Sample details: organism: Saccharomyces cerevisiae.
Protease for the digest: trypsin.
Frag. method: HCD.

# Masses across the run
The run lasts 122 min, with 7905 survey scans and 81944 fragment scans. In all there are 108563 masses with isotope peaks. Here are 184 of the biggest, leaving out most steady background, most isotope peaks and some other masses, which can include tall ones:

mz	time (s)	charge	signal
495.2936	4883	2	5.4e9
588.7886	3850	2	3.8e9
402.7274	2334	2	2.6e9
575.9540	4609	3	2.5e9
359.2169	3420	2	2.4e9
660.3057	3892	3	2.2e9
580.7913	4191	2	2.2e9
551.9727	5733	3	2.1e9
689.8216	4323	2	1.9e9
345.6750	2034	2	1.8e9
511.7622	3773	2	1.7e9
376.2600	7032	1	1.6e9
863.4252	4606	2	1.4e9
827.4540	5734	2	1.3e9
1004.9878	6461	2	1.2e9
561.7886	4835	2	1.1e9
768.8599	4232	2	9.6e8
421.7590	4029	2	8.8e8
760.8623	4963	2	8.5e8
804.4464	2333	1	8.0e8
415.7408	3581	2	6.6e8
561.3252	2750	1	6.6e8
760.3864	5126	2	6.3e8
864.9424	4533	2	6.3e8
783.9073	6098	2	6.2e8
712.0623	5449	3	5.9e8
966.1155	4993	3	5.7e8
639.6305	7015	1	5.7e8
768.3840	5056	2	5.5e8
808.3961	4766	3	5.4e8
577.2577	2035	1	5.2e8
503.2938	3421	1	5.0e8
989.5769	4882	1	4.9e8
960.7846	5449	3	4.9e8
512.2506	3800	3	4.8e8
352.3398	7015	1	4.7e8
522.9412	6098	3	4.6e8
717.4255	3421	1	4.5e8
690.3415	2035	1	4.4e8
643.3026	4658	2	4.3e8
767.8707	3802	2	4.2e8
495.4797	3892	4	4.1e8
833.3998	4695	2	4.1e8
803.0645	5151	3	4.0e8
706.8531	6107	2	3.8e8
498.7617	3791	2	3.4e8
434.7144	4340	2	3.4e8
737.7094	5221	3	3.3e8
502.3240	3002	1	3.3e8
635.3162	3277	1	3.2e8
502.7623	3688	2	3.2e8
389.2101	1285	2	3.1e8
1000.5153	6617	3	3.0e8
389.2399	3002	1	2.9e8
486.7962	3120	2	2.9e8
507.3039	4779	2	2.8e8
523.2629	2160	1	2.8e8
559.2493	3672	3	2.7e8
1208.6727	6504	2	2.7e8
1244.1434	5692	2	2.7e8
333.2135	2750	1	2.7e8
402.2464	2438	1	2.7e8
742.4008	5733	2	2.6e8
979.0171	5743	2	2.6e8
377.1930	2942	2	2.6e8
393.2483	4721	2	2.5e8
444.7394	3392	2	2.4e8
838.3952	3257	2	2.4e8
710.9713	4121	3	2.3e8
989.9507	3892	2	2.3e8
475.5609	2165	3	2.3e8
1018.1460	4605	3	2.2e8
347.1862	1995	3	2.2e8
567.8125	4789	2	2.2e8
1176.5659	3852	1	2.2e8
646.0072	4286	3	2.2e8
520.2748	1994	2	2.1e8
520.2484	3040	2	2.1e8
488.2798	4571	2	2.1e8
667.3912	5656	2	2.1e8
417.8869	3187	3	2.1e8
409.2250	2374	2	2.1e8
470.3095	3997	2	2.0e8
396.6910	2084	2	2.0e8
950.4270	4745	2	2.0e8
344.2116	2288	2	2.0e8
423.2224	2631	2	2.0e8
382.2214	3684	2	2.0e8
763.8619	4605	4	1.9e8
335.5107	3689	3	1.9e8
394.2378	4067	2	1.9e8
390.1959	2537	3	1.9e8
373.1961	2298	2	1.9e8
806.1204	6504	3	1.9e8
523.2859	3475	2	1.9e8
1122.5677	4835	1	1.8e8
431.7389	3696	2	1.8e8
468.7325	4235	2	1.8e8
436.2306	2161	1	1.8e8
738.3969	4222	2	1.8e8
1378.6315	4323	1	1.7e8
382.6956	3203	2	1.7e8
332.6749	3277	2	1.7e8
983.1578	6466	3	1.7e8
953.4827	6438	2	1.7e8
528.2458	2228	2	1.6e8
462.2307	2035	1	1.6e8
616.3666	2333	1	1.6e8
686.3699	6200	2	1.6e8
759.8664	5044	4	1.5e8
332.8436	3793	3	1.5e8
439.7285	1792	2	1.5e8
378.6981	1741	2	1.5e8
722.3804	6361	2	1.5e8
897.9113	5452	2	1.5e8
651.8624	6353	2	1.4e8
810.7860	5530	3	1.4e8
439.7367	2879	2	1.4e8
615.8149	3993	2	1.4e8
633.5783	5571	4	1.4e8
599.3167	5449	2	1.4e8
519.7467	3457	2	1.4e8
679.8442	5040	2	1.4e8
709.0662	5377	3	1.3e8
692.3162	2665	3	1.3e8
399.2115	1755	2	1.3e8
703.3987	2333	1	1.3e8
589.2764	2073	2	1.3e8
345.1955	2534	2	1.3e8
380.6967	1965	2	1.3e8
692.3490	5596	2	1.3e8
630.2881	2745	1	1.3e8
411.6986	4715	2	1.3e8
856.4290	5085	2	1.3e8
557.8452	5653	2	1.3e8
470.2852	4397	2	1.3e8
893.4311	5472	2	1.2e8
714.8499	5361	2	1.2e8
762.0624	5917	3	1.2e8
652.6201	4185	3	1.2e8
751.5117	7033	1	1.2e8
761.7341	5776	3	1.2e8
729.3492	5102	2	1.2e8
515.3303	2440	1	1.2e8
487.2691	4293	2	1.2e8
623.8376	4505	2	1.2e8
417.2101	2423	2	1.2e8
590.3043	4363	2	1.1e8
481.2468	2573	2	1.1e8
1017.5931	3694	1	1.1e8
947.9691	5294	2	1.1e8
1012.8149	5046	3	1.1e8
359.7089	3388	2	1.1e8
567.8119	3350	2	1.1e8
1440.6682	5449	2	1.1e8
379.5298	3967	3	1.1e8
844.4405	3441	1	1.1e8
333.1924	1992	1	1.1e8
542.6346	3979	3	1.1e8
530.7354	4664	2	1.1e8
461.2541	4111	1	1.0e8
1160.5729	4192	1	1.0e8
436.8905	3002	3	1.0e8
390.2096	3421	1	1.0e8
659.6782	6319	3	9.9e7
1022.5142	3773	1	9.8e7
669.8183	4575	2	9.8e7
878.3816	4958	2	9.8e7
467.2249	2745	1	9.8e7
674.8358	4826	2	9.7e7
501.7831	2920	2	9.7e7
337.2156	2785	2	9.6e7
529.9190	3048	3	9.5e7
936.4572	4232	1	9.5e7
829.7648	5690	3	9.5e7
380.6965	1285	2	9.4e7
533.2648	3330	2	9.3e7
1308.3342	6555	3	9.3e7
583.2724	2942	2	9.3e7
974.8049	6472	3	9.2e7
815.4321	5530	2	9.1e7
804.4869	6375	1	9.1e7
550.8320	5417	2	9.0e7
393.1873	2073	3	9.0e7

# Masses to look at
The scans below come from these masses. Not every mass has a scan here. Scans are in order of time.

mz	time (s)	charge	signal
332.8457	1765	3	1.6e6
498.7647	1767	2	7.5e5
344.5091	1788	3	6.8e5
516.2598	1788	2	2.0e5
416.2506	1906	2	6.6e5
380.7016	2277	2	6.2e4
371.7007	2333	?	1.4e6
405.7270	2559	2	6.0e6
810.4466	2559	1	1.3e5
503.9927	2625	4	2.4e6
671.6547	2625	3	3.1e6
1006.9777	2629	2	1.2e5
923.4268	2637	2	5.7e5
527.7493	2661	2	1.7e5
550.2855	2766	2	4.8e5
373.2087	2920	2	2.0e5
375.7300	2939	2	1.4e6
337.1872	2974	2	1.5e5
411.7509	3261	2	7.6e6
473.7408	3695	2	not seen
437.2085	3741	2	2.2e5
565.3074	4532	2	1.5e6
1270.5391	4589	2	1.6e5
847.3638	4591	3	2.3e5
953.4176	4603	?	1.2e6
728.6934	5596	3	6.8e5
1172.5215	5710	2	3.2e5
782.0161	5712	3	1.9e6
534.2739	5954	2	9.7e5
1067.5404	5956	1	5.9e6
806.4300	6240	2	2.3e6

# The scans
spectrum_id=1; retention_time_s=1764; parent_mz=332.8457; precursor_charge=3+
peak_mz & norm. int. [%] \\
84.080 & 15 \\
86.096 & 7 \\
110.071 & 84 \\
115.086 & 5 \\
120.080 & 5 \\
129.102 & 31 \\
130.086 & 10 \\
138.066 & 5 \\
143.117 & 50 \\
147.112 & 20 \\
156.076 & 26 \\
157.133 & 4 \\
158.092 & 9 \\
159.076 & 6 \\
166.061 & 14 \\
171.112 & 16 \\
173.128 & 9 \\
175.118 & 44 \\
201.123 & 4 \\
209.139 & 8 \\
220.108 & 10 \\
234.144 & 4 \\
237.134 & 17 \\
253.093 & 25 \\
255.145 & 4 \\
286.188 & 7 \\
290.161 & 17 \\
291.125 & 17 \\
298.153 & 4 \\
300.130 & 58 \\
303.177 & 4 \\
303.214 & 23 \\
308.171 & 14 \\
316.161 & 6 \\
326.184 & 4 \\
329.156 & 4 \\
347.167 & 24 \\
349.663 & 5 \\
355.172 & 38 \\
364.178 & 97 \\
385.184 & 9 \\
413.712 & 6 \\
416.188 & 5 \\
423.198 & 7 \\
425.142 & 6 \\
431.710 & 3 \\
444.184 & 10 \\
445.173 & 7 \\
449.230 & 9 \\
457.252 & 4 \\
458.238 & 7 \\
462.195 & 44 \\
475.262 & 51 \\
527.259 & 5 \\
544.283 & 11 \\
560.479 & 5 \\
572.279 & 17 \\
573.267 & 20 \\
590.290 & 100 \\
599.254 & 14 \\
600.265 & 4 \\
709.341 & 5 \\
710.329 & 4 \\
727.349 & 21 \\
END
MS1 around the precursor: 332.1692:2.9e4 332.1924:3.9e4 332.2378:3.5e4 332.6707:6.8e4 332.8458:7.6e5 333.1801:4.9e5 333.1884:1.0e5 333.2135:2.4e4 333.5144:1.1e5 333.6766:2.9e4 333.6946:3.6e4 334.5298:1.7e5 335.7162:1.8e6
Peak annotations: 84.08 -> immonium K-NH3, 110.07 -> immonium H, 129.10 -> y1-H2O, 130.09 -> y1-NH3, 143.12 -> a2, 147.11 -> y1, 171.11 -> b2, 209.14 -> int(VH-CO), 237.13 -> int(VH), 253.09 -> int(HN[Deamidated]), 286.19 -> y2-NH3, 303.21 -> y2, 308.17 -> int(AVH), 329.16 -> int(GDR), 355.17 -> y6-H2O 2+, 364.18 -> y6 2+, 413.71 -> y7 2+, 423.20 -> int(AVHN[Deamidated]), 425.14 -> int(HN[Deamidated]GD), 444.18 -> int(N[Deamidated]GDR), 449.23 -> y8 2+, 457.25 -> y4-H2O, 458.24 -> y4-NH3, 475.26 -> y4, 572.28 -> y5-H2O, 573.27 -> y5-NH3, 590.29 -> y5, 709.34 -> y6-H2O, 710.33 -> y6-NH3, 727.35 -> y6
Proposed peptides:
* VAVHN[Deamidated]GDRK, 0.99

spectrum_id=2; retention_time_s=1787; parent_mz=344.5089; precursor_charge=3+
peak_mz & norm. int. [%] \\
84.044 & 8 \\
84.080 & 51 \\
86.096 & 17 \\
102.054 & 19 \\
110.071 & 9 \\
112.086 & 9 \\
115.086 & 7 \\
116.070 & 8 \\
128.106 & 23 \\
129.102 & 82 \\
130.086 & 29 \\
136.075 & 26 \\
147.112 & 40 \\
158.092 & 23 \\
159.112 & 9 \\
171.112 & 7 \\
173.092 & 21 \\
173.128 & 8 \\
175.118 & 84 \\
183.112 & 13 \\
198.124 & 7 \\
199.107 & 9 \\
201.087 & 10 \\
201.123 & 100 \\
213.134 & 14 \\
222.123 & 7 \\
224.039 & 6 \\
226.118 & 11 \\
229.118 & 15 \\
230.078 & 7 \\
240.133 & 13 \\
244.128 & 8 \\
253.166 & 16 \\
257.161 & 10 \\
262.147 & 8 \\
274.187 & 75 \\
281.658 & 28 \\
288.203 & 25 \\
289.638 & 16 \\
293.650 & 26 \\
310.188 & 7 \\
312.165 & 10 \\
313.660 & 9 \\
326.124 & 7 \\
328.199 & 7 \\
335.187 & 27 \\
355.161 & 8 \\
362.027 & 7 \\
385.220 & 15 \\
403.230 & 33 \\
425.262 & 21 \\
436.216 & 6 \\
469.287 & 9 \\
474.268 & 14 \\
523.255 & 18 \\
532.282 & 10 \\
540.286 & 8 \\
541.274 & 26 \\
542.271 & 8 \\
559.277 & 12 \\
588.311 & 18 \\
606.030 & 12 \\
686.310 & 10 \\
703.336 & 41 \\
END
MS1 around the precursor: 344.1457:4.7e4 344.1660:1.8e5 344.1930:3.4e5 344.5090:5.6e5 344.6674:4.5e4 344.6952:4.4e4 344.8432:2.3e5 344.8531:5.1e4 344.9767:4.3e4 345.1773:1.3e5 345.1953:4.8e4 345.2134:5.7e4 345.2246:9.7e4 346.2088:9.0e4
Peak annotations: 84.04 -> immonium E-H2O, 84.08 -> immonium K-NH3, 102.05 -> immonium E, 112.09 -> immonium R-NH3, 158.09 -> y1-NH3, 173.09 -> a2, 175.12 -> y1, 201.09 -> b2, 257.16 -> y2-NH3, 274.19 -> y2, 385.22 -> y3-H2O, 403.23 -> y3, 474.27 -> y4, 588.31 -> y5, 686.31 -> y6-NH3, 703.34 -> y6
Proposed peptides:
* AEKDNAEVR, 0.99

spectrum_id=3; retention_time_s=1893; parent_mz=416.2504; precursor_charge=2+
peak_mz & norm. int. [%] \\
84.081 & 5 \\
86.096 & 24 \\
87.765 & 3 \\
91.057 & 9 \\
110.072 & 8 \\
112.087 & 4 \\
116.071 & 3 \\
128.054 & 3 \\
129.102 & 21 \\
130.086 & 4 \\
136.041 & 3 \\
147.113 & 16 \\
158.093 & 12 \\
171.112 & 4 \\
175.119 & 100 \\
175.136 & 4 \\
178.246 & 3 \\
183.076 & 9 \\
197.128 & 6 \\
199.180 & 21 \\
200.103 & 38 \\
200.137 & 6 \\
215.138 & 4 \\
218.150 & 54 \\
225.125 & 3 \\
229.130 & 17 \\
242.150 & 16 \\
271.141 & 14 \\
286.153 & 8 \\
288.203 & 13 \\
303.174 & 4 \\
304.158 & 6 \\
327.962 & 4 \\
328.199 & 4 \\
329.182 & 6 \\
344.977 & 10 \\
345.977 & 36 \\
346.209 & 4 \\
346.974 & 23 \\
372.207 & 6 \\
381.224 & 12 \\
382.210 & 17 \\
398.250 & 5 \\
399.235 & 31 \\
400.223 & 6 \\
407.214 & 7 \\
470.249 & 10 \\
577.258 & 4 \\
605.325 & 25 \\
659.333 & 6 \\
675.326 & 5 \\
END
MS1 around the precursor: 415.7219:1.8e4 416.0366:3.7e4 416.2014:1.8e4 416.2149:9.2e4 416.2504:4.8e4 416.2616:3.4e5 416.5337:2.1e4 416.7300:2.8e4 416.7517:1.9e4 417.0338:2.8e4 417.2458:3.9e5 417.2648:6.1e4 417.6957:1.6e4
Peak annotations: 84.08 -> immonium K-NH3, 86.10 -> immonium L/I, 129.10 -> y1-H2O, 130.09 -> y1-NH3, 147.11 -> y1, 171.11 -> b1, 218.15 -> y2, 225.13 -> b2-NH3, 242.15 -> b2, 329.18 -> b3, 382.21 -> b4-H2O, 400.22 -> b4
Proposed peptides:
* [Acetyl]-KASATLAK, 0.75
* K[Acetyl]ASATLAK, 0.15
Same sequence; the site is what is uncertain.

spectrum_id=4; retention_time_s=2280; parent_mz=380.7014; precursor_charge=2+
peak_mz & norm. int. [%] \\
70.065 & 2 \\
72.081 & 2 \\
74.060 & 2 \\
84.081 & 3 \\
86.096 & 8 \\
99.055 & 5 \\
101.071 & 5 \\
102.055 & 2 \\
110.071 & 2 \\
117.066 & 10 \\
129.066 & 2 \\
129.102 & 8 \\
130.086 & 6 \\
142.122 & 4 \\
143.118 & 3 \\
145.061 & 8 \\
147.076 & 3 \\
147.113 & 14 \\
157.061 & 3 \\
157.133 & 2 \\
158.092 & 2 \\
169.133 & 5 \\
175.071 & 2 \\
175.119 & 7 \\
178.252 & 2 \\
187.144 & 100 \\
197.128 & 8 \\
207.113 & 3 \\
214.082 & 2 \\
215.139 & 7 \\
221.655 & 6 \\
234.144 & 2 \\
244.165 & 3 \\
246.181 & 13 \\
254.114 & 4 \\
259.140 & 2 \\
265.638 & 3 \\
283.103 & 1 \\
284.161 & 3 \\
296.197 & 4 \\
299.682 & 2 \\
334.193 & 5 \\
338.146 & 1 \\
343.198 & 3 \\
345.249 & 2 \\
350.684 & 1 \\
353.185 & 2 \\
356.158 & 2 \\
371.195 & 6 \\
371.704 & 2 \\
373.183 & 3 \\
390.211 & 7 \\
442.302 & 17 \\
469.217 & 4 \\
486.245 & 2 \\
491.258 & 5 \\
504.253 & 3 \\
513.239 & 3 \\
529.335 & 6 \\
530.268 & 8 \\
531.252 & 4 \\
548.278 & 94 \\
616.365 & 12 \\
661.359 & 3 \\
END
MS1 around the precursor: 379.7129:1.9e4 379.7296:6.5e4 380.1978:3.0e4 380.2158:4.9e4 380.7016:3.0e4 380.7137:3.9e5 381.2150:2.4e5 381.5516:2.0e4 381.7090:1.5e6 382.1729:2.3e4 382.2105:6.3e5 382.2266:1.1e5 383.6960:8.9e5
Peak annotations: 86.10 -> immonium L/I, 101.07 -> immonium Q, 158.09 -> y1-NH3, 175.12 -> y1, 265.64 -> y5-H2O 2+, 284.16 -> b3, 343.20 -> a4, 353.19 -> b4-H2O, 371.20 -> b4, 373.18 -> y3-NH3, 390.21 -> y3, 530.27 -> y5-H2O, 531.25 -> y5-NH3, 548.28 -> y5, 661.36 -> y6
Proposed peptides:
* [Acetyl]-GLASQSR, 0.30
* [Acetyl]-GALSQSR, 0.05
These differ by one swap of neighbours.

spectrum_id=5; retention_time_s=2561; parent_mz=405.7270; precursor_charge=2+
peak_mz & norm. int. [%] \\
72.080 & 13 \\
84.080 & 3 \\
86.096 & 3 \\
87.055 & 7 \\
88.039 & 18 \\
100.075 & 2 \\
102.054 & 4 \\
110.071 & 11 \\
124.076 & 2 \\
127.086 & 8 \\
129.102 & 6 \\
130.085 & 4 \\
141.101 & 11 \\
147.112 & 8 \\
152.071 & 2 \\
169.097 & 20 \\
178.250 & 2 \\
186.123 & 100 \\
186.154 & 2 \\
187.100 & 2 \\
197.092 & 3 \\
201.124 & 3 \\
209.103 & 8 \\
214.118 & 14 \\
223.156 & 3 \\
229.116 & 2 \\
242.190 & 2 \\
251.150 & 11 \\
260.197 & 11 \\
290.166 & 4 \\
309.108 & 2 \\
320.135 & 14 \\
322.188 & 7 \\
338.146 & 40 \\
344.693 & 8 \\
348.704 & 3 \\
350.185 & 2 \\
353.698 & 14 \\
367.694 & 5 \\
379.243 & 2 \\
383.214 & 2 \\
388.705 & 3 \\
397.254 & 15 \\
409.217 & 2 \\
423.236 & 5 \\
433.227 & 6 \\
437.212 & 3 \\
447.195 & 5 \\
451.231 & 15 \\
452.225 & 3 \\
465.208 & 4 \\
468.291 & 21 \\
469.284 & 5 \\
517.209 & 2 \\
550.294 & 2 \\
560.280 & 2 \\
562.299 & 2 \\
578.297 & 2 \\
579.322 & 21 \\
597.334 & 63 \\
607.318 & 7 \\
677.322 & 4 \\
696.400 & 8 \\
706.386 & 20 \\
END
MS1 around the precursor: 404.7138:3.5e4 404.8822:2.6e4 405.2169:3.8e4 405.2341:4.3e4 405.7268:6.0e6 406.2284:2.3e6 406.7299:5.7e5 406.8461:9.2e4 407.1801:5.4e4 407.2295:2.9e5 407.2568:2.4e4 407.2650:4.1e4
Peak annotations: 72.08 -> immonium V, 84.08 -> immonium K-NH3, 86.10 -> immonium L/I, 87.06 -> a1, 102.05 -> immonium E, 110.07 -> immonium H, 129.10 -> y1-H2O, 130.09 -> y1-NH3, 147.11 -> y1, 186.12 -> a2, 197.09 -> b2-NH3, 201.12 -> int(VE-CO), 209.10 -> int(AH), 214.12 -> b2, 223.16 -> int(HL-CO), 229.12 -> int(VE), 251.15 -> int(HL), 260.20 -> y2, 290.17 -> y5-H2O 2+, 320.14 -> int(EAH-H2O), 322.19 -> int(AHL), 338.15 -> int(EAH), 348.70 -> y6 2+, 379.24 -> y3-H2O, 397.25 -> y3, 437.21 -> int(VEAH), 451.23 -> int(EAHL), 468.29 -> y4, 579.32 -> y5-H2O, 597.33 -> y5, 696.40 -> y6
Proposed peptides:
* NVEAHLK, 0.99

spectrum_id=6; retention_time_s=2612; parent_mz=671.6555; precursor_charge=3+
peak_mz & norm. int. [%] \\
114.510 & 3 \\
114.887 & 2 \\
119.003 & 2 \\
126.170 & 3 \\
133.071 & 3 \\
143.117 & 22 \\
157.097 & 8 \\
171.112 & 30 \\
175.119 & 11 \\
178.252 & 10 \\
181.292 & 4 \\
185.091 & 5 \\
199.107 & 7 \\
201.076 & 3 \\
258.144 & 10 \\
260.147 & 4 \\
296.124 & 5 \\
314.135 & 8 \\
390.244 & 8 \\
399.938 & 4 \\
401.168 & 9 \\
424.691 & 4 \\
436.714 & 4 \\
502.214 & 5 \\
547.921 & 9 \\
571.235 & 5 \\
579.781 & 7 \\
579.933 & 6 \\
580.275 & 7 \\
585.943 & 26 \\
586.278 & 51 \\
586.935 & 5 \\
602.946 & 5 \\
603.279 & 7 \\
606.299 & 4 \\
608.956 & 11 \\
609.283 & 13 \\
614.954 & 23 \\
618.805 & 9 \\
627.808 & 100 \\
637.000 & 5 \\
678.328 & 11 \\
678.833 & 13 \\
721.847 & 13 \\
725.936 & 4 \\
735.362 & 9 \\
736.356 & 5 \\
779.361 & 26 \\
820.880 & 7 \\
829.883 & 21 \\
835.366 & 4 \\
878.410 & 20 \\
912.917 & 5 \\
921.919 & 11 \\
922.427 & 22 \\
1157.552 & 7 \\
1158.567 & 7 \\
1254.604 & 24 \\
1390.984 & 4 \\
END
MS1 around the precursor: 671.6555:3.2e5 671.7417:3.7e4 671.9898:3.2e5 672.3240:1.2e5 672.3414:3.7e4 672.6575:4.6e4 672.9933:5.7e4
Peak annotations: 143.12 -> a2, 157.10 -> int(SP-CO), 171.11 -> b2, 175.12 -> y1, 185.09 -> int(SP), 199.11 -> int(PT), 258.14 -> b3, 296.12 -> int(PTD-H2O), 314.14 -> int(PTD), 390.24 -> y3, 401.17 -> int(SPTD), 436.71 -> y7 2+, 502.21 -> int(PTDST), 585.94 -> y16 3+, 586.28 -> y16 3+ 13C, 614.95 -> y17 3+, 618.81 -> y11-H2O 2+, 627.81 -> y11 2+, 678.33 -> y12 2+, 678.83 -> y12 2+ 13C, 721.85 -> y13 2+, 735.36 -> y6, 779.36 -> y14 2+, 820.88 -> y15-H2O 2+, 829.88 -> y15 2+, 878.41 -> y16 2+, 912.92 -> y17-H2O 2+, 921.92 -> y17 2+, 922.43 -> y17 2+ 13C, 1157.55 -> y10, 1254.60 -> y11
Proposed peptides:
* AVSPTDSTPPSTHTEDSKR, 0.99

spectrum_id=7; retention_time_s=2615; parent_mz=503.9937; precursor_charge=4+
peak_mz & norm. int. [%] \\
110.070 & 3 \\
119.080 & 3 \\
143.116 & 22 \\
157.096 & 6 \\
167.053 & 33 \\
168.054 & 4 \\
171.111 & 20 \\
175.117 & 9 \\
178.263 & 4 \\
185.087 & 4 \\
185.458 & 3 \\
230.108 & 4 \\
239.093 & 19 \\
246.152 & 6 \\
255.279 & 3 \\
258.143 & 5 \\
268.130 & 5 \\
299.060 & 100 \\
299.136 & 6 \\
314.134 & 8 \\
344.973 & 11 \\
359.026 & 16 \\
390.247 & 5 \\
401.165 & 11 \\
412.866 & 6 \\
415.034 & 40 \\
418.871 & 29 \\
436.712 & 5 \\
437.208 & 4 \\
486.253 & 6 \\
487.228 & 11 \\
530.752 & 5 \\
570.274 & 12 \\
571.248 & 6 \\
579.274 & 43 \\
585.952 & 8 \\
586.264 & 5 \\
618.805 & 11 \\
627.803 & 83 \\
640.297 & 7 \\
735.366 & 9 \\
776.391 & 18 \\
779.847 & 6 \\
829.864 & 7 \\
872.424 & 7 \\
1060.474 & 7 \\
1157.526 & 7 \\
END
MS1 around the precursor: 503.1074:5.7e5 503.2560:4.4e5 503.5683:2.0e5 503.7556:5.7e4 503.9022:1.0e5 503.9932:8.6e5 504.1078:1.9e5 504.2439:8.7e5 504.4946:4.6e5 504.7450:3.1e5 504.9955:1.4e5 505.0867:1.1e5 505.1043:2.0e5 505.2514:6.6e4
Same neutral mass as scan 6, in a different charge state and at about the same time. Recurring here: that scan's y1, y3, y6, y7 2+, y10, y11 2+, y15 2+ and y16 3+.
Peak annotations: 110.07 -> immonium H, 143.12 -> a2, 171.11 -> b2, 175.12 -> y1, 258.14 -> b3, 314.13 -> int(PTD), 390.25 -> y3, 401.17 -> int(SPTD), 418.87 -> y11 3+, 436.71 -> y7 2+, 487.23 -> y8 2+, 530.75 -> y9 2+, 570.27 -> y10-H2O 2+, 579.27 -> y10 2+, 585.95 -> y16 3+, 618.81 -> y11-H2O 2+, 627.80 -> y11 2+, 640.30 -> b7-H2O, 735.37 -> y6, 829.86 -> y15 2+, 872.42 -> y7, 1060.47 -> y9, 1157.53 -> y10
Proposed peptides:
* AVSPTDSTPPSTHTEDSKR, 0.99

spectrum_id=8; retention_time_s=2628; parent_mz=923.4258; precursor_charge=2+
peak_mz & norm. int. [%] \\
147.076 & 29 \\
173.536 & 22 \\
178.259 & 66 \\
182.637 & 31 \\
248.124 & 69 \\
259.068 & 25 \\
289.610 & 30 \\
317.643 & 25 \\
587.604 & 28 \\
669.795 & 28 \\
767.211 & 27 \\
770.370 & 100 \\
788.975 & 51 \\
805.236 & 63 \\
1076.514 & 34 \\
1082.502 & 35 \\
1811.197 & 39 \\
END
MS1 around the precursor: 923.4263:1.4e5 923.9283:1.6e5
Peak annotations: 147.08 -> y1, 248.12 -> y2, 770.37 -> b7, 1082.50 -> b10
Proposed peptides:
* KPENAETPSQTSQEATQ, 0.90

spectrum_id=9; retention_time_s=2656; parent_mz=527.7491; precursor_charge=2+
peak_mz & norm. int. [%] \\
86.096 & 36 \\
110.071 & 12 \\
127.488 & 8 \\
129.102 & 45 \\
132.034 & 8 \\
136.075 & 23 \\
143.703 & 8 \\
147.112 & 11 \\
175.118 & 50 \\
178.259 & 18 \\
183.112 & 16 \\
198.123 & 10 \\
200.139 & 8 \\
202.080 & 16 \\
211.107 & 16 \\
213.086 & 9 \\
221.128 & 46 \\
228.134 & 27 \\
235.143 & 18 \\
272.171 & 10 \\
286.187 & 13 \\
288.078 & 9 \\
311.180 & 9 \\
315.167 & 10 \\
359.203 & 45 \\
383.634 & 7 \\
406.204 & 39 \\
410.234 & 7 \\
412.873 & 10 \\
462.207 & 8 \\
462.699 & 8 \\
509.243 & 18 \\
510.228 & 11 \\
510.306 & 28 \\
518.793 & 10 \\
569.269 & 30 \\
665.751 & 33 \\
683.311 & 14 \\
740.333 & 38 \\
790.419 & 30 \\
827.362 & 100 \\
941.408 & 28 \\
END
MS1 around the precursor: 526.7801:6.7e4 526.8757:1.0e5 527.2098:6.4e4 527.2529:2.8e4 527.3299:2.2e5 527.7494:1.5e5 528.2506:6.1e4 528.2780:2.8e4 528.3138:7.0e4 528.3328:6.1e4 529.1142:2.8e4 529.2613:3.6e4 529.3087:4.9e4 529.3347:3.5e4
Peak annotations: 86.10 -> immonium L/I, 136.08 -> immonium Y, 175.12 -> y1, 200.14 -> a2, 202.08 -> int(NS), 211.11 -> b2-NH3, 228.13 -> b2, 315.17 -> b3, 406.20 -> y4, 462.21 -> y9-H2O 2+, 462.70 -> y9-NH3 2+, 569.27 -> y5, 683.31 -> y6, 740.33 -> y7, 827.36 -> y8, 941.41 -> y9
Proposed peptides:
* LNSGNYGSSR, 0.99

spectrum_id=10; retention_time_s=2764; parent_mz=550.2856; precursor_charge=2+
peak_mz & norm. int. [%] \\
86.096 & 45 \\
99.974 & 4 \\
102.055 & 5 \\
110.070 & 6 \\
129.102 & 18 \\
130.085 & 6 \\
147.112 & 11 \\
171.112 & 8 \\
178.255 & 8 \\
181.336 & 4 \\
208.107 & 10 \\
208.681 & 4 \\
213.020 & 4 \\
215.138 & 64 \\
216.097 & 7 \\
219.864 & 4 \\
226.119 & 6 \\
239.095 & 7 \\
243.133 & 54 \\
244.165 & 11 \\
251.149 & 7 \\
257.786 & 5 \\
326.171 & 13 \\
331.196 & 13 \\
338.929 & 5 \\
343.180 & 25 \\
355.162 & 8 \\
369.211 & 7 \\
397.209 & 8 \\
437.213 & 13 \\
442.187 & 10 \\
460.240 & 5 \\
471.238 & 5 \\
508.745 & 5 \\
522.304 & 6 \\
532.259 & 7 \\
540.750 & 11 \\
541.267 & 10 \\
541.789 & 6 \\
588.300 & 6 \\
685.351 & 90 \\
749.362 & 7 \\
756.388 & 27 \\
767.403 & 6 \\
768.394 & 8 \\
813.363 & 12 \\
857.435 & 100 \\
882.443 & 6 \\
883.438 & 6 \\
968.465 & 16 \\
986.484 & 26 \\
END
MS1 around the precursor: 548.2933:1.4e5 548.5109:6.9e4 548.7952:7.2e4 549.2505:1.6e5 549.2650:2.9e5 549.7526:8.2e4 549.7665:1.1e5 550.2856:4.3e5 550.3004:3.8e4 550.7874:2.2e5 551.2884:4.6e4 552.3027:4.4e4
Peak annotations: 86.10 -> immonium L/I, 102.06 -> immonium E, 129.10 -> y1-H2O, 130.09 -> y1-NH3, 147.11 -> y1, 215.14 -> a2, 226.12 -> int(PQ), 243.13 -> b2, 244.17 -> y2, 326.17 -> b3-H2O, 331.20 -> y3, 343.18 -> y6 2+, 355.16 -> int(PQE), 397.21 -> b4-H2O, 460.24 -> y4, 588.30 -> y5, 685.35 -> y6, 756.39 -> y7, 857.44 -> y8, 968.47 -> y9-H2O, 986.48 -> y9
Proposed peptides:
* IETAPQESPK, 0.99

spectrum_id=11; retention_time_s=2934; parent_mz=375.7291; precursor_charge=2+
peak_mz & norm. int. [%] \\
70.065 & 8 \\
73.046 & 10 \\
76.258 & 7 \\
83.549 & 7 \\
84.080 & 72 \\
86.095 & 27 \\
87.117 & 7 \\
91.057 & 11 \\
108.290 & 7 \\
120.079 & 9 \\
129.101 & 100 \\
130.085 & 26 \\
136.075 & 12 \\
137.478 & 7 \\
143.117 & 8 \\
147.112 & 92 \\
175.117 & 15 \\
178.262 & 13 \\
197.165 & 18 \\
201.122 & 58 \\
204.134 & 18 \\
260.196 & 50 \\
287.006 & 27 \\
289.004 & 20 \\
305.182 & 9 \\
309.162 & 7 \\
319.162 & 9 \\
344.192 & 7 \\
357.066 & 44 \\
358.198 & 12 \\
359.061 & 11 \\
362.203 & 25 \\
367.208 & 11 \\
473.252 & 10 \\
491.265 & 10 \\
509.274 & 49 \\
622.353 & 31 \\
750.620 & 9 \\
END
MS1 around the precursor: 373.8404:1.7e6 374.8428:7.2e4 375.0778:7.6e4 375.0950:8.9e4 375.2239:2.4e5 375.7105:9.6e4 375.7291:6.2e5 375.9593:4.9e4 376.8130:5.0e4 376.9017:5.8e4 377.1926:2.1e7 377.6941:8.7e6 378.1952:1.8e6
Peak annotations: 84.08 -> immonium K-NH3, 86.10 -> immonium L/I, 120.08 -> immonium F, 129.10 -> y1-H2O, 130.09 -> y1-NH3, 147.11 -> y1, 204.13 -> y2, 305.18 -> y3, 344.19 -> y4-H2O, 362.20 -> y4, 491.27 -> y5-H2O, 509.27 -> y5, 622.35 -> y6
Proposed peptides:
* KIFGTGK, 0.99

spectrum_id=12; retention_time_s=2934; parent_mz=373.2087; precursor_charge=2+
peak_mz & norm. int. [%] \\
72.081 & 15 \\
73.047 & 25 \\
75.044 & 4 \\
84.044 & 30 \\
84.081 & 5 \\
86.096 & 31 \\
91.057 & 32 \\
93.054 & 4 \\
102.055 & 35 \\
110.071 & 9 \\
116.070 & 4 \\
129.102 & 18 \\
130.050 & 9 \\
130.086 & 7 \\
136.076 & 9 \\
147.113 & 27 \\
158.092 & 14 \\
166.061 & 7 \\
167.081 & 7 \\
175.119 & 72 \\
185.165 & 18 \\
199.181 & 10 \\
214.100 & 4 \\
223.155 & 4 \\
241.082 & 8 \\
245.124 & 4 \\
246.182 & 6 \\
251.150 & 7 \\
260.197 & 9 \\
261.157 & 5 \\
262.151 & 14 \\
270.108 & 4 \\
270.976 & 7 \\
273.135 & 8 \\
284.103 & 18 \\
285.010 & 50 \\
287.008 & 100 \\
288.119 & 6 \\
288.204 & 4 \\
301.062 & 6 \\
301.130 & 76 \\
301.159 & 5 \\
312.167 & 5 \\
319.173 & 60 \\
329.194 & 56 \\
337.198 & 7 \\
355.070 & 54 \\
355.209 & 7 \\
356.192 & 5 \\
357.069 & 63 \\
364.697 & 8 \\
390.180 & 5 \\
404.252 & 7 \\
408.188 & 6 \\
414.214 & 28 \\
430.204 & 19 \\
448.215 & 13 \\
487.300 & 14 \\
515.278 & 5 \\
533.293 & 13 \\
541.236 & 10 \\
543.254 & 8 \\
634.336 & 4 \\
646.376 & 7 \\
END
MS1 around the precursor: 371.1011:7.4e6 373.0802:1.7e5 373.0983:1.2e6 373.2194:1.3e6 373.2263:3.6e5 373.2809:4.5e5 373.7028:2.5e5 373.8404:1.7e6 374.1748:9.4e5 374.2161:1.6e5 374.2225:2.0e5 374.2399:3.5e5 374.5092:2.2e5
Peak annotations: no ion series assigned
Proposed peptides: unassigned

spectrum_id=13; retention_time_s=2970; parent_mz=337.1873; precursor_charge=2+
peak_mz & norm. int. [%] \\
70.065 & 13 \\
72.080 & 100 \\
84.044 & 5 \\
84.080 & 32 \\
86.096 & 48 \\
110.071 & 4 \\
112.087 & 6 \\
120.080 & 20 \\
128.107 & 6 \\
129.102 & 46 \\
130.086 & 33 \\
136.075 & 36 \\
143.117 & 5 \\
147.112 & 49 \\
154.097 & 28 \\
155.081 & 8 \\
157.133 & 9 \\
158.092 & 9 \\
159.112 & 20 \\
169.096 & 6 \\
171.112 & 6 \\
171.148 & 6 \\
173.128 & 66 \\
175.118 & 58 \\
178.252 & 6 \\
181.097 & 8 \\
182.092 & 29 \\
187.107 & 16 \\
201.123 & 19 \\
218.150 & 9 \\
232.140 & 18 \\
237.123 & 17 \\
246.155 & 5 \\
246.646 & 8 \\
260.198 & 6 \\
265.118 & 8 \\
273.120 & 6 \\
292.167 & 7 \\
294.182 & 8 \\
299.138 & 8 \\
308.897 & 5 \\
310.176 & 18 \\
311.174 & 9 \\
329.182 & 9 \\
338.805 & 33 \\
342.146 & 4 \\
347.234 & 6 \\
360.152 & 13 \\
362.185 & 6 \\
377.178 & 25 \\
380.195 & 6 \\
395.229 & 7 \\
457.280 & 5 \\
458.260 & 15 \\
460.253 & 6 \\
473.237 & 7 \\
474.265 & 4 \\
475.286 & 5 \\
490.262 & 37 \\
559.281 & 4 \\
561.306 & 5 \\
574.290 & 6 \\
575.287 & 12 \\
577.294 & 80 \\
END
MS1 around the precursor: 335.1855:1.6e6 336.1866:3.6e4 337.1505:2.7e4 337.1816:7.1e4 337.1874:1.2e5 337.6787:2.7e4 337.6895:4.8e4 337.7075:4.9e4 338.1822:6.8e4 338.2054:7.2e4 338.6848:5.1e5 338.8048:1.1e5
Peak annotations: no ion series assigned
Proposed peptides: not identified

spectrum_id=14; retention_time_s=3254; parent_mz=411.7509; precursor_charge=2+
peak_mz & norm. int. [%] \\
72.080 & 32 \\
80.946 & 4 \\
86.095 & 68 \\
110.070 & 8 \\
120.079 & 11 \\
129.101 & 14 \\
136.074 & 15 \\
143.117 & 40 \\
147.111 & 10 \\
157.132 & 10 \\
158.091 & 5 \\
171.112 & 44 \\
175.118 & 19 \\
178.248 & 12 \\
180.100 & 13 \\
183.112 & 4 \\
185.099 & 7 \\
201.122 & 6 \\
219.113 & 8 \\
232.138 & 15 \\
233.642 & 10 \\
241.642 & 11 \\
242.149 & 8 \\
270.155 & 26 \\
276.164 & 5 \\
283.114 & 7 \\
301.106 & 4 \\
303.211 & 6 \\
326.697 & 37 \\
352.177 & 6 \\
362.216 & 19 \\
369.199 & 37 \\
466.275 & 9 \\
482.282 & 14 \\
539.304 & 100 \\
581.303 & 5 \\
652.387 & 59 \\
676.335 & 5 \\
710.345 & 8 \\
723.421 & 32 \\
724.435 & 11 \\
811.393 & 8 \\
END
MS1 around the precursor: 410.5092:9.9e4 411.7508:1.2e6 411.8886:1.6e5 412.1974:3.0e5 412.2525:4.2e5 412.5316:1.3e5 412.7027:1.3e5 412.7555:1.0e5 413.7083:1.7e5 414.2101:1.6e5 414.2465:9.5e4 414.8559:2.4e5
Peak annotations: 72.08 -> immonium V, 86.10 -> immonium L/I, 110.07 -> immonium H, 143.12 -> a2, 158.09 -> y1-NH3, 171.11 -> b2, 175.12 -> y1, 232.14 -> y2, 241.64 -> y4 2+, 242.15 -> int(ALG), 270.16 -> y5 2+, 326.70 -> y6 2+, 352.18 -> y3-NH3, 362.22 -> y7 2+, 369.20 -> y3, 482.28 -> y4, 539.30 -> y5, 652.39 -> y6, 723.42 -> y7
Proposed peptides:
* VALGIHGR, 0.99

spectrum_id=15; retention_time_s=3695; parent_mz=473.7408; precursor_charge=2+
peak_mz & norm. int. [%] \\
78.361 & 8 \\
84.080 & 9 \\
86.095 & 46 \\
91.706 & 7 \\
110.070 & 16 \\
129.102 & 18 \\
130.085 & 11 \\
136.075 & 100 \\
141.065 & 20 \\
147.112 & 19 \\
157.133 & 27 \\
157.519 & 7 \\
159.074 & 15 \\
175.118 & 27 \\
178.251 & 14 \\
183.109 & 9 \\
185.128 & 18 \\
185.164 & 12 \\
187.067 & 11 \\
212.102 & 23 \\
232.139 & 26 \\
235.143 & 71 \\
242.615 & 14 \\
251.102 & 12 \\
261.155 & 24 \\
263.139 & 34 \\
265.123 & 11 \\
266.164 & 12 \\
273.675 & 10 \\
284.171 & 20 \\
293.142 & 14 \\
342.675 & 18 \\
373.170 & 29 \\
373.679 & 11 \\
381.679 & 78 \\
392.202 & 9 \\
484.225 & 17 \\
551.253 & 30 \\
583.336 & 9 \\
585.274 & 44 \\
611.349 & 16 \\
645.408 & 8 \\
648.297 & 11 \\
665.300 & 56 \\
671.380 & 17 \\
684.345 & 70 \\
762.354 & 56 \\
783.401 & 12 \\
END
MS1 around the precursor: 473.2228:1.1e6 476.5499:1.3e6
Peak annotations: 86.10 -> immonium L/I, 157.13 -> a2, 175.12 -> y1, 185.13 -> b2, 373.17 -> y6-NH3 2+, 381.68 -> y6 2+, 551.25 -> y4, 665.30 -> y5, 762.35 -> y6
Proposed peptides:
* LAPNFNDR, 0.65

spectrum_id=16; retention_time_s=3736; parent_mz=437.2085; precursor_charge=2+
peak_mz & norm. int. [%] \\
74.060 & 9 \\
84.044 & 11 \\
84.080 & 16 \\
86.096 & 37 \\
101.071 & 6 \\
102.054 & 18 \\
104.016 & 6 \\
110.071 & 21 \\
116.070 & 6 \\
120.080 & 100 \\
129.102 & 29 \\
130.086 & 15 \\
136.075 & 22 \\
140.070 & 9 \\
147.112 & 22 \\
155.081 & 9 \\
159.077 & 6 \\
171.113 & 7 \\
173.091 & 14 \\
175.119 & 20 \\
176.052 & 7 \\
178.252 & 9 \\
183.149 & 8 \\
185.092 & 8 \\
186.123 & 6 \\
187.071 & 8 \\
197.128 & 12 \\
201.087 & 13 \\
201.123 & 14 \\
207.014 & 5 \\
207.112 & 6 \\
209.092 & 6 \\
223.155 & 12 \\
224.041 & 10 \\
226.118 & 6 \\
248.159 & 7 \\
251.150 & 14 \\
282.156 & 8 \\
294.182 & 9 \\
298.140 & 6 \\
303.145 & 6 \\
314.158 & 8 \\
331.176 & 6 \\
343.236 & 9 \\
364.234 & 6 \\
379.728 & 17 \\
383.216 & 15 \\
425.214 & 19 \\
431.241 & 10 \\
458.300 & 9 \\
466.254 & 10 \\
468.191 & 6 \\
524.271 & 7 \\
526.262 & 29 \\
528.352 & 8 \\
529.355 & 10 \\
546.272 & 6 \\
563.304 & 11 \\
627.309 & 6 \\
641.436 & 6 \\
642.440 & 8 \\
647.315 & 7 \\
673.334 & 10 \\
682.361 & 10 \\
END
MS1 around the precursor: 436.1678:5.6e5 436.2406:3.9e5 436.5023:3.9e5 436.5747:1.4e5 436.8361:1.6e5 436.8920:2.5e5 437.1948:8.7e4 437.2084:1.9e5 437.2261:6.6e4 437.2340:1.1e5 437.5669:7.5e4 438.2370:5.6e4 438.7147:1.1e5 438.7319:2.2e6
Peak annotations: 74.06 -> immonium T, 84.04 -> immonium E-H2O, 102.05 -> a1, 120.08 -> immonium F, 136.08 -> immonium Y, 173.09 -> a2, 175.12 -> y1, 201.09 -> b2, 425.21 -> y3, 526.26 -> y4, 673.33 -> y5
Proposed peptides:
* EAFTSYR, 0.50

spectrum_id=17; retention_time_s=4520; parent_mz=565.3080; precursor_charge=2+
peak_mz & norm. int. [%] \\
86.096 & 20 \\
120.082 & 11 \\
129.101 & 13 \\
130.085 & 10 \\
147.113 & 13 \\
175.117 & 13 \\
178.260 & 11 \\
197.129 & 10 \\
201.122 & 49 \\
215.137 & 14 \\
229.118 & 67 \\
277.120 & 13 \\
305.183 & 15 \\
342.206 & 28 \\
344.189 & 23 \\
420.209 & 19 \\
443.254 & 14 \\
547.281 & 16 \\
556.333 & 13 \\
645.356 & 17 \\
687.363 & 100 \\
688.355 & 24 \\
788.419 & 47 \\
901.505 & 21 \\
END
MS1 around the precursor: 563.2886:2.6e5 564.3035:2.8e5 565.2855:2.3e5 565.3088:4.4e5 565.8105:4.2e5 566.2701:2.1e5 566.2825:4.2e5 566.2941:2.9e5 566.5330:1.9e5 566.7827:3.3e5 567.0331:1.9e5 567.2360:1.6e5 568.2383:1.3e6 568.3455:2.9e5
Peak annotations: 86.10 -> immonium L/I, 129.10 -> y1-H2O, 130.09 -> y1-NH3, 147.11 -> y1, 201.12 -> a2, 229.12 -> b2, 305.18 -> y3, 342.21 -> b3, 344.19 -> y7 2+, 420.21 -> y4, 443.25 -> b4, 687.36 -> y7, 788.42 -> y8, 901.51 -> y9
Proposed peptides:
* DLLTPAVN[Deamidated]GTK, 0.99

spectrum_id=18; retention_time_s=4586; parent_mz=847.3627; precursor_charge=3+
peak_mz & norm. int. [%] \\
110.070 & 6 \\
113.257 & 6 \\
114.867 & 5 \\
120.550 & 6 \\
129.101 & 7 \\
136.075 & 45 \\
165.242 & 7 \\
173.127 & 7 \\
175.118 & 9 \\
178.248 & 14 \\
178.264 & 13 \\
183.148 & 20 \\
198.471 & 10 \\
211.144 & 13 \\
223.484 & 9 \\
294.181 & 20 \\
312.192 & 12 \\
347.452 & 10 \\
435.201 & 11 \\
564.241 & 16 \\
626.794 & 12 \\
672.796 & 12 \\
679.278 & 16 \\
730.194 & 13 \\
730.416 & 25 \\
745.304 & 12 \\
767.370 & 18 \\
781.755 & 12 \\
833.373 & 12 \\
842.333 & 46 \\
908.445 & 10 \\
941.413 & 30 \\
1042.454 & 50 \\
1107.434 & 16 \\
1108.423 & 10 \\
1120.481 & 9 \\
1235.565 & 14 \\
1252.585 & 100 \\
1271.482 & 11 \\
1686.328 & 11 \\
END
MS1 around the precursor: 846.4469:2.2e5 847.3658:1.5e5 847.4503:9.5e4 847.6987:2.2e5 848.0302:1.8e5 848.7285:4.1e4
Peak annotations: 129.10 -> y1-H2O, 136.08 -> immonium Y, 183.15 -> int(PL-CO), 211.14 -> int(PL), 294.18 -> int(PLT-H2O), 312.19 -> int(PLT), 435.20 -> y3, 564.24 -> y4, 626.79 -> y10 2+, 679.28 -> y5, 842.33 -> y6, 941.41 -> y7, 1042.45 -> y8, 1107.43 -> b10-H2O, 1108.42 -> b10-NH3, 1235.57 -> y10-NH3, 1252.59 -> y10, 1271.48 -> b11-NH3
Proposed peptides:
* TNQQM[+15.9949]NTSM[+15.9949]GYPLTVYDEC[+71.0371]NK, 0.90

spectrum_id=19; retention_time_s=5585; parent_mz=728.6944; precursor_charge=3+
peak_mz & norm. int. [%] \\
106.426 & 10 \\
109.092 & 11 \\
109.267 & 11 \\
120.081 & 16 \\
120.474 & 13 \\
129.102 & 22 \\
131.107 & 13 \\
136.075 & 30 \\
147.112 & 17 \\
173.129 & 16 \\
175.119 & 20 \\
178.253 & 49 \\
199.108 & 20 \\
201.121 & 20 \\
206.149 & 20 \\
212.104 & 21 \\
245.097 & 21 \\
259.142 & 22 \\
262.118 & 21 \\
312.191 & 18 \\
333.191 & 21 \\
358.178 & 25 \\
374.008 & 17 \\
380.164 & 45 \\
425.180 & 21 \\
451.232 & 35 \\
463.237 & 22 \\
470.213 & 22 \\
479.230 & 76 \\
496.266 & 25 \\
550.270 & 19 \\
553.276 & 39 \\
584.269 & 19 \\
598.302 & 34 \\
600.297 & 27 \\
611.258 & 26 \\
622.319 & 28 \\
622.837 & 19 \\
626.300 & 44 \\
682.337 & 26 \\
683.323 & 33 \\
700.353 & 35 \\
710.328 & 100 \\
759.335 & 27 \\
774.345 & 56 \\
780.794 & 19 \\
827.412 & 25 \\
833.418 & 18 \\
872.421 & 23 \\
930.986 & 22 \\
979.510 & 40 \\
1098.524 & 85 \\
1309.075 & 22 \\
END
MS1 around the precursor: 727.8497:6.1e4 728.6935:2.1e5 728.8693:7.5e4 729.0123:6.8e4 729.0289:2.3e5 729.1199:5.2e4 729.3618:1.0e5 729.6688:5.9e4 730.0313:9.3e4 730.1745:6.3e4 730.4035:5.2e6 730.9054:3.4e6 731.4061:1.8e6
Peak annotations: 129.10 -> y1-H2O, 147.11 -> y1, 600.30 -> y6, 759.34 -> b7, 774.35 -> y7, 872.42 -> b8, 1098.52 -> y10
Proposed peptides:
* TGNELPM[+15.9949]ILTPNIC[+71.0371]GPDPSK, 0.45
* TGNELPM[+15.9949]ILTPNLC[+71.0371]GPDPSK, 0.45
These differ only by I and L, which have the same mass.

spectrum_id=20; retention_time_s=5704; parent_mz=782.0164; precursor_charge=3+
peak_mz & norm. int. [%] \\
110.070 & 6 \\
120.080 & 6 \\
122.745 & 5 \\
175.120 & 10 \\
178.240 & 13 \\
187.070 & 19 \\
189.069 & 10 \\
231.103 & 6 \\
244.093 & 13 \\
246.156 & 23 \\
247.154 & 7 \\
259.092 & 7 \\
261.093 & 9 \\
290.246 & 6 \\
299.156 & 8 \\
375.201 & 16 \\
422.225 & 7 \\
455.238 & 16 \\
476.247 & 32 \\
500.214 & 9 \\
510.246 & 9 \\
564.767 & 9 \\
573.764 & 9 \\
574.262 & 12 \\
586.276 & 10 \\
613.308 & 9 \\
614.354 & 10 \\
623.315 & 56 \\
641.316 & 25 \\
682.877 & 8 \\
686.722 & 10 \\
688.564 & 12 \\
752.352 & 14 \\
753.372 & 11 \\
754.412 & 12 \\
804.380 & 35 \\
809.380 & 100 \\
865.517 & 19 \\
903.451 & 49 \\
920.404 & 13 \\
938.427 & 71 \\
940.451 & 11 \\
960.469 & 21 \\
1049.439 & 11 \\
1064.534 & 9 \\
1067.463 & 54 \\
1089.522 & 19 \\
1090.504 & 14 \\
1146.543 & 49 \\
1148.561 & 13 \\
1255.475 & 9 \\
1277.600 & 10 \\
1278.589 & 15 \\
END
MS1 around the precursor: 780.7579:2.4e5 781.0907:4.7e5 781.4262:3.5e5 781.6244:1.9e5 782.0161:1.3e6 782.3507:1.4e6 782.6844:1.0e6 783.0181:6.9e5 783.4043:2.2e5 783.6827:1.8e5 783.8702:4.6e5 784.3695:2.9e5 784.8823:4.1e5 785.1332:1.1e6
Peak annotations: 110.07 -> immonium H, 120.08 -> immonium F, 175.12 -> y1, 187.07 -> int(GE), 189.07 -> int(GM), 244.09 -> int(GEG), 246.16 -> y2, 259.09 -> int(EE), 375.20 -> y3, 455.24 -> b4, 476.25 -> y4, 564.77 -> b10-H2O 2+, 573.76 -> b10 2+, 574.26 -> b10 2+ 13C, 586.28 -> int(VHWY), 623.32 -> y5, 641.32 -> b5, 752.35 -> y6, 804.38 -> b6, 809.38 -> y7, 903.45 -> b7, 920.40 -> y8-H2O, 938.43 -> y8, 960.47 -> b8, 1049.44 -> y9-H2O, 1067.46 -> y9, 1089.52 -> b9, 1146.54 -> b10, 1277.60 -> b11
Proposed peptides:
* AFVHWYVGEGMEEGEFTEAR, 0.99

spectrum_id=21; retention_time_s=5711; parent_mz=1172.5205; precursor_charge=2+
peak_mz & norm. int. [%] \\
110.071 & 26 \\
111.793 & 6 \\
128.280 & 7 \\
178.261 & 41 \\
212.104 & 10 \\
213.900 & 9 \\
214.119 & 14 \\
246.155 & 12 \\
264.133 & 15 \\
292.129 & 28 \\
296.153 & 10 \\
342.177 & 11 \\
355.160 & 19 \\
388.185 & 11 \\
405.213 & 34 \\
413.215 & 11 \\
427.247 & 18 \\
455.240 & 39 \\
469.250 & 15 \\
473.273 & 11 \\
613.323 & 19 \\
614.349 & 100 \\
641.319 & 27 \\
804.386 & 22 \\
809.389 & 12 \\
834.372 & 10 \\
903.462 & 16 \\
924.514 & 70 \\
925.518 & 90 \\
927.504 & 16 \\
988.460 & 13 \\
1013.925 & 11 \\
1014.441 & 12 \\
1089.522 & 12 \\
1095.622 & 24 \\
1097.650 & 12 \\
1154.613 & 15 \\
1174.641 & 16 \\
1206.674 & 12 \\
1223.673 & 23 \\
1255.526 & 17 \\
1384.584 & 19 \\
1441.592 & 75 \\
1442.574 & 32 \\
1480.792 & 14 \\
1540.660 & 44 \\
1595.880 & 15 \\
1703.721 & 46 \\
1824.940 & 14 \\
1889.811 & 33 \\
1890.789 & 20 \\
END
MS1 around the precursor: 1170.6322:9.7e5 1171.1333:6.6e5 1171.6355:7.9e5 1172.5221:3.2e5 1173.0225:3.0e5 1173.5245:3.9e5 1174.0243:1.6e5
The same neutral mass as scan 20, in a different charge state and at about the same time. Shared peaks include that scan's b4, b5, b6, b7, b9, y2 and y7.
Peak annotations: 110.07 -> immonium H, 246.16 -> y2, 427.25 -> a4, 455.24 -> b4, 613.32 -> a5, 641.32 -> b5, 804.39 -> b6, 809.39 -> y7, 903.46 -> b7, 1013.93 -> y17 2+, 1089.52 -> b9, 1255.53 -> y11, 1384.58 -> y12, 1441.59 -> y13, 1540.66 -> y14, 1703.72 -> y15, 1889.81 -> y16
Proposed peptides:
* AFVHWYVGEGMEEGEFTEAR, 0.90

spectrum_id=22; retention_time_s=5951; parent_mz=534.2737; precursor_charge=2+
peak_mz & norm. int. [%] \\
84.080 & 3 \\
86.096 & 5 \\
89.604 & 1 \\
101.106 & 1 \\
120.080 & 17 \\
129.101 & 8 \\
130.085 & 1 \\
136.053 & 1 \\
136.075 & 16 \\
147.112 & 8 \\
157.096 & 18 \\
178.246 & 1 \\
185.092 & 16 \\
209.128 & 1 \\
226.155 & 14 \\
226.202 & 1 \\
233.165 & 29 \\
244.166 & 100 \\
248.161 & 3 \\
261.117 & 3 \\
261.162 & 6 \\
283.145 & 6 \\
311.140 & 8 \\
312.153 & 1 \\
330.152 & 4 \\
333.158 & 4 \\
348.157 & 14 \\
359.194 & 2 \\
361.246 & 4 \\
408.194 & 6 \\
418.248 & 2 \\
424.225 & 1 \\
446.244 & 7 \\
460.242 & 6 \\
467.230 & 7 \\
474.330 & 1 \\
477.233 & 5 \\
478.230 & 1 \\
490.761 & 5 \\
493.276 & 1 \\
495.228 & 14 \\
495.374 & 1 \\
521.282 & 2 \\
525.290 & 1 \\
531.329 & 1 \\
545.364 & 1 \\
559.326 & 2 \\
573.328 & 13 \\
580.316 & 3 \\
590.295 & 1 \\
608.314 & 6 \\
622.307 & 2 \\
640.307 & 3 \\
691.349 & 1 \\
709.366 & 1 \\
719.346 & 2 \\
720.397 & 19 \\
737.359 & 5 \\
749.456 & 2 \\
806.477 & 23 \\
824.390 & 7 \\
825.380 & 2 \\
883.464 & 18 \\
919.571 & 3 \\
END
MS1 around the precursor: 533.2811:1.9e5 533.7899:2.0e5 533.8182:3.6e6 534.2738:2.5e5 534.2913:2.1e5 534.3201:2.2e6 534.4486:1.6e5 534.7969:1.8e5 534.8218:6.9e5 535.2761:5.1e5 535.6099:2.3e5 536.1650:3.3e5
Peak annotations: 84.08 -> immonium K-NH3, 86.10 -> immonium L/I, 101.11 -> immonium K, 120.08 -> immonium F, 129.10 -> y1-H2O, 130.09 -> y1-NH3, 136.08 -> immonium Y, 147.11 -> y1, 157.10 -> a2, 185.09 -> b2, 226.16 -> y2-H2O, 233.17 -> int(FI-CO), 244.17 -> y2, 261.16 -> int(FI), 283.15 -> int(YF-CO), 311.14 -> int(YF), 330.15 -> b3-H2O, 348.16 -> b3, 359.19 -> y3, 408.19 -> int(PYF), 424.23 -> int(YFI), 460.24 -> y4, 467.23 -> a4, 490.76 -> y8 2+, 495.23 -> b4, 521.28 -> int(PYFI), 573.33 -> y5, 580.32 -> a5, 590.30 -> b5-H2O, 608.31 -> b5, 691.35 -> b6-H2O, 709.37 -> b6, 720.40 -> y6, 737.36 -> int(PYFITD), 824.39 -> b7, 883.46 -> y7
Proposed peptides:
* SPYFITDPK, 0.99

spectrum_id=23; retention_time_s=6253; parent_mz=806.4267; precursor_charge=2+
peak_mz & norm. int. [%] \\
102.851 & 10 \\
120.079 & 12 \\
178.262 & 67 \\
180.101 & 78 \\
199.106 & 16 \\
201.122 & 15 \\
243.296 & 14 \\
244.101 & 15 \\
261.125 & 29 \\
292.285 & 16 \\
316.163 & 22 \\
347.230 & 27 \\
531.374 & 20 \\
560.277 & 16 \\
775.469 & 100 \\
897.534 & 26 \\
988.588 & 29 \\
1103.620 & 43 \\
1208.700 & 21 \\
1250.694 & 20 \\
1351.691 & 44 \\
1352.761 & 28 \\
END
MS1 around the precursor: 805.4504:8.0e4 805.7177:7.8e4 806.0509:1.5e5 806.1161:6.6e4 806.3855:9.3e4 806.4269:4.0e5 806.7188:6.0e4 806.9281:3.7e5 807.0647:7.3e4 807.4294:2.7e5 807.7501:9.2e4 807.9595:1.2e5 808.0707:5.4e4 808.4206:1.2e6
Peak annotations: 120.08 -> immonium F, 261.13 -> b2, 347.23 -> y3, 560.28 -> b5-CH4SO, 775.47 -> y7, 988.59 -> y9, 1103.62 -> y10, 1250.69 -> y11
Proposed peptides:
* LM[Oxidation]TFDNVPFAISLK, 0.90

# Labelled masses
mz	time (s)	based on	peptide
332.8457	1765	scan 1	VAVHN[Deamidated]GDRK
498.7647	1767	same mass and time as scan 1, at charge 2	VAVHN[Deamidated]GDRK
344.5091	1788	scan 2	AEKDNAEVR
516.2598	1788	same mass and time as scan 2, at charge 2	AEKDNAEVR
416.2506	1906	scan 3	[Acetyl]-KASATLAK (site uncertain)
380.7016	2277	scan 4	[Acetyl]-GLASQSR (only a guess)
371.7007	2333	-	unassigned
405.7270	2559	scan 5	NVEAHLK
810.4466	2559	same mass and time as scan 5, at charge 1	NVEAHLK
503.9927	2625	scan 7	AVSPTDSTPPSTHTEDSKR
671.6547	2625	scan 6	AVSPTDSTPPSTHTEDSKR
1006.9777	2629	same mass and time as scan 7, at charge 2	AVSPTDSTPPSTHTEDSKR
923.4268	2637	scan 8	KPENAETPSQTSQEATQ
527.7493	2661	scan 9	LNSGNYGSSR
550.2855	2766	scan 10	IETAPQESPK
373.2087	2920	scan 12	unassigned
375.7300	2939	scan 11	KIFGTGK
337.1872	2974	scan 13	unassigned
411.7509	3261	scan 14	VALGIHGR
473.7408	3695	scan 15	LAPNFNDR (uncertain)
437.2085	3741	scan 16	EAFTSYR (uncertain)
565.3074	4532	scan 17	DLLTPAVN[Deamidated]GTK
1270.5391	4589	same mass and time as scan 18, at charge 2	TNQQM[+15.9949]NTSM[+15.9949]GYPLTVYDEC[+71.0371]NK
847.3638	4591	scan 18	TNQQM[+15.9949]NTSM[+15.9949]GYPLTVYDEC[+71.0371]NK
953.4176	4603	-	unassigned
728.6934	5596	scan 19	TGNELPM[+15.9949]ILTPNIC[+71.0371]GPDPSK (I or L uncertain)
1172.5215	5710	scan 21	AFVHWYVGEGMEEGEFTEAR
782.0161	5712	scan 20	AFVHWYVGEGMEEGEFTEAR
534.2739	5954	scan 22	SPYFITDPK
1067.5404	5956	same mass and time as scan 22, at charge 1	SPYFITDPK
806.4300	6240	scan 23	LM[Oxidation]TFDNVPFAISLK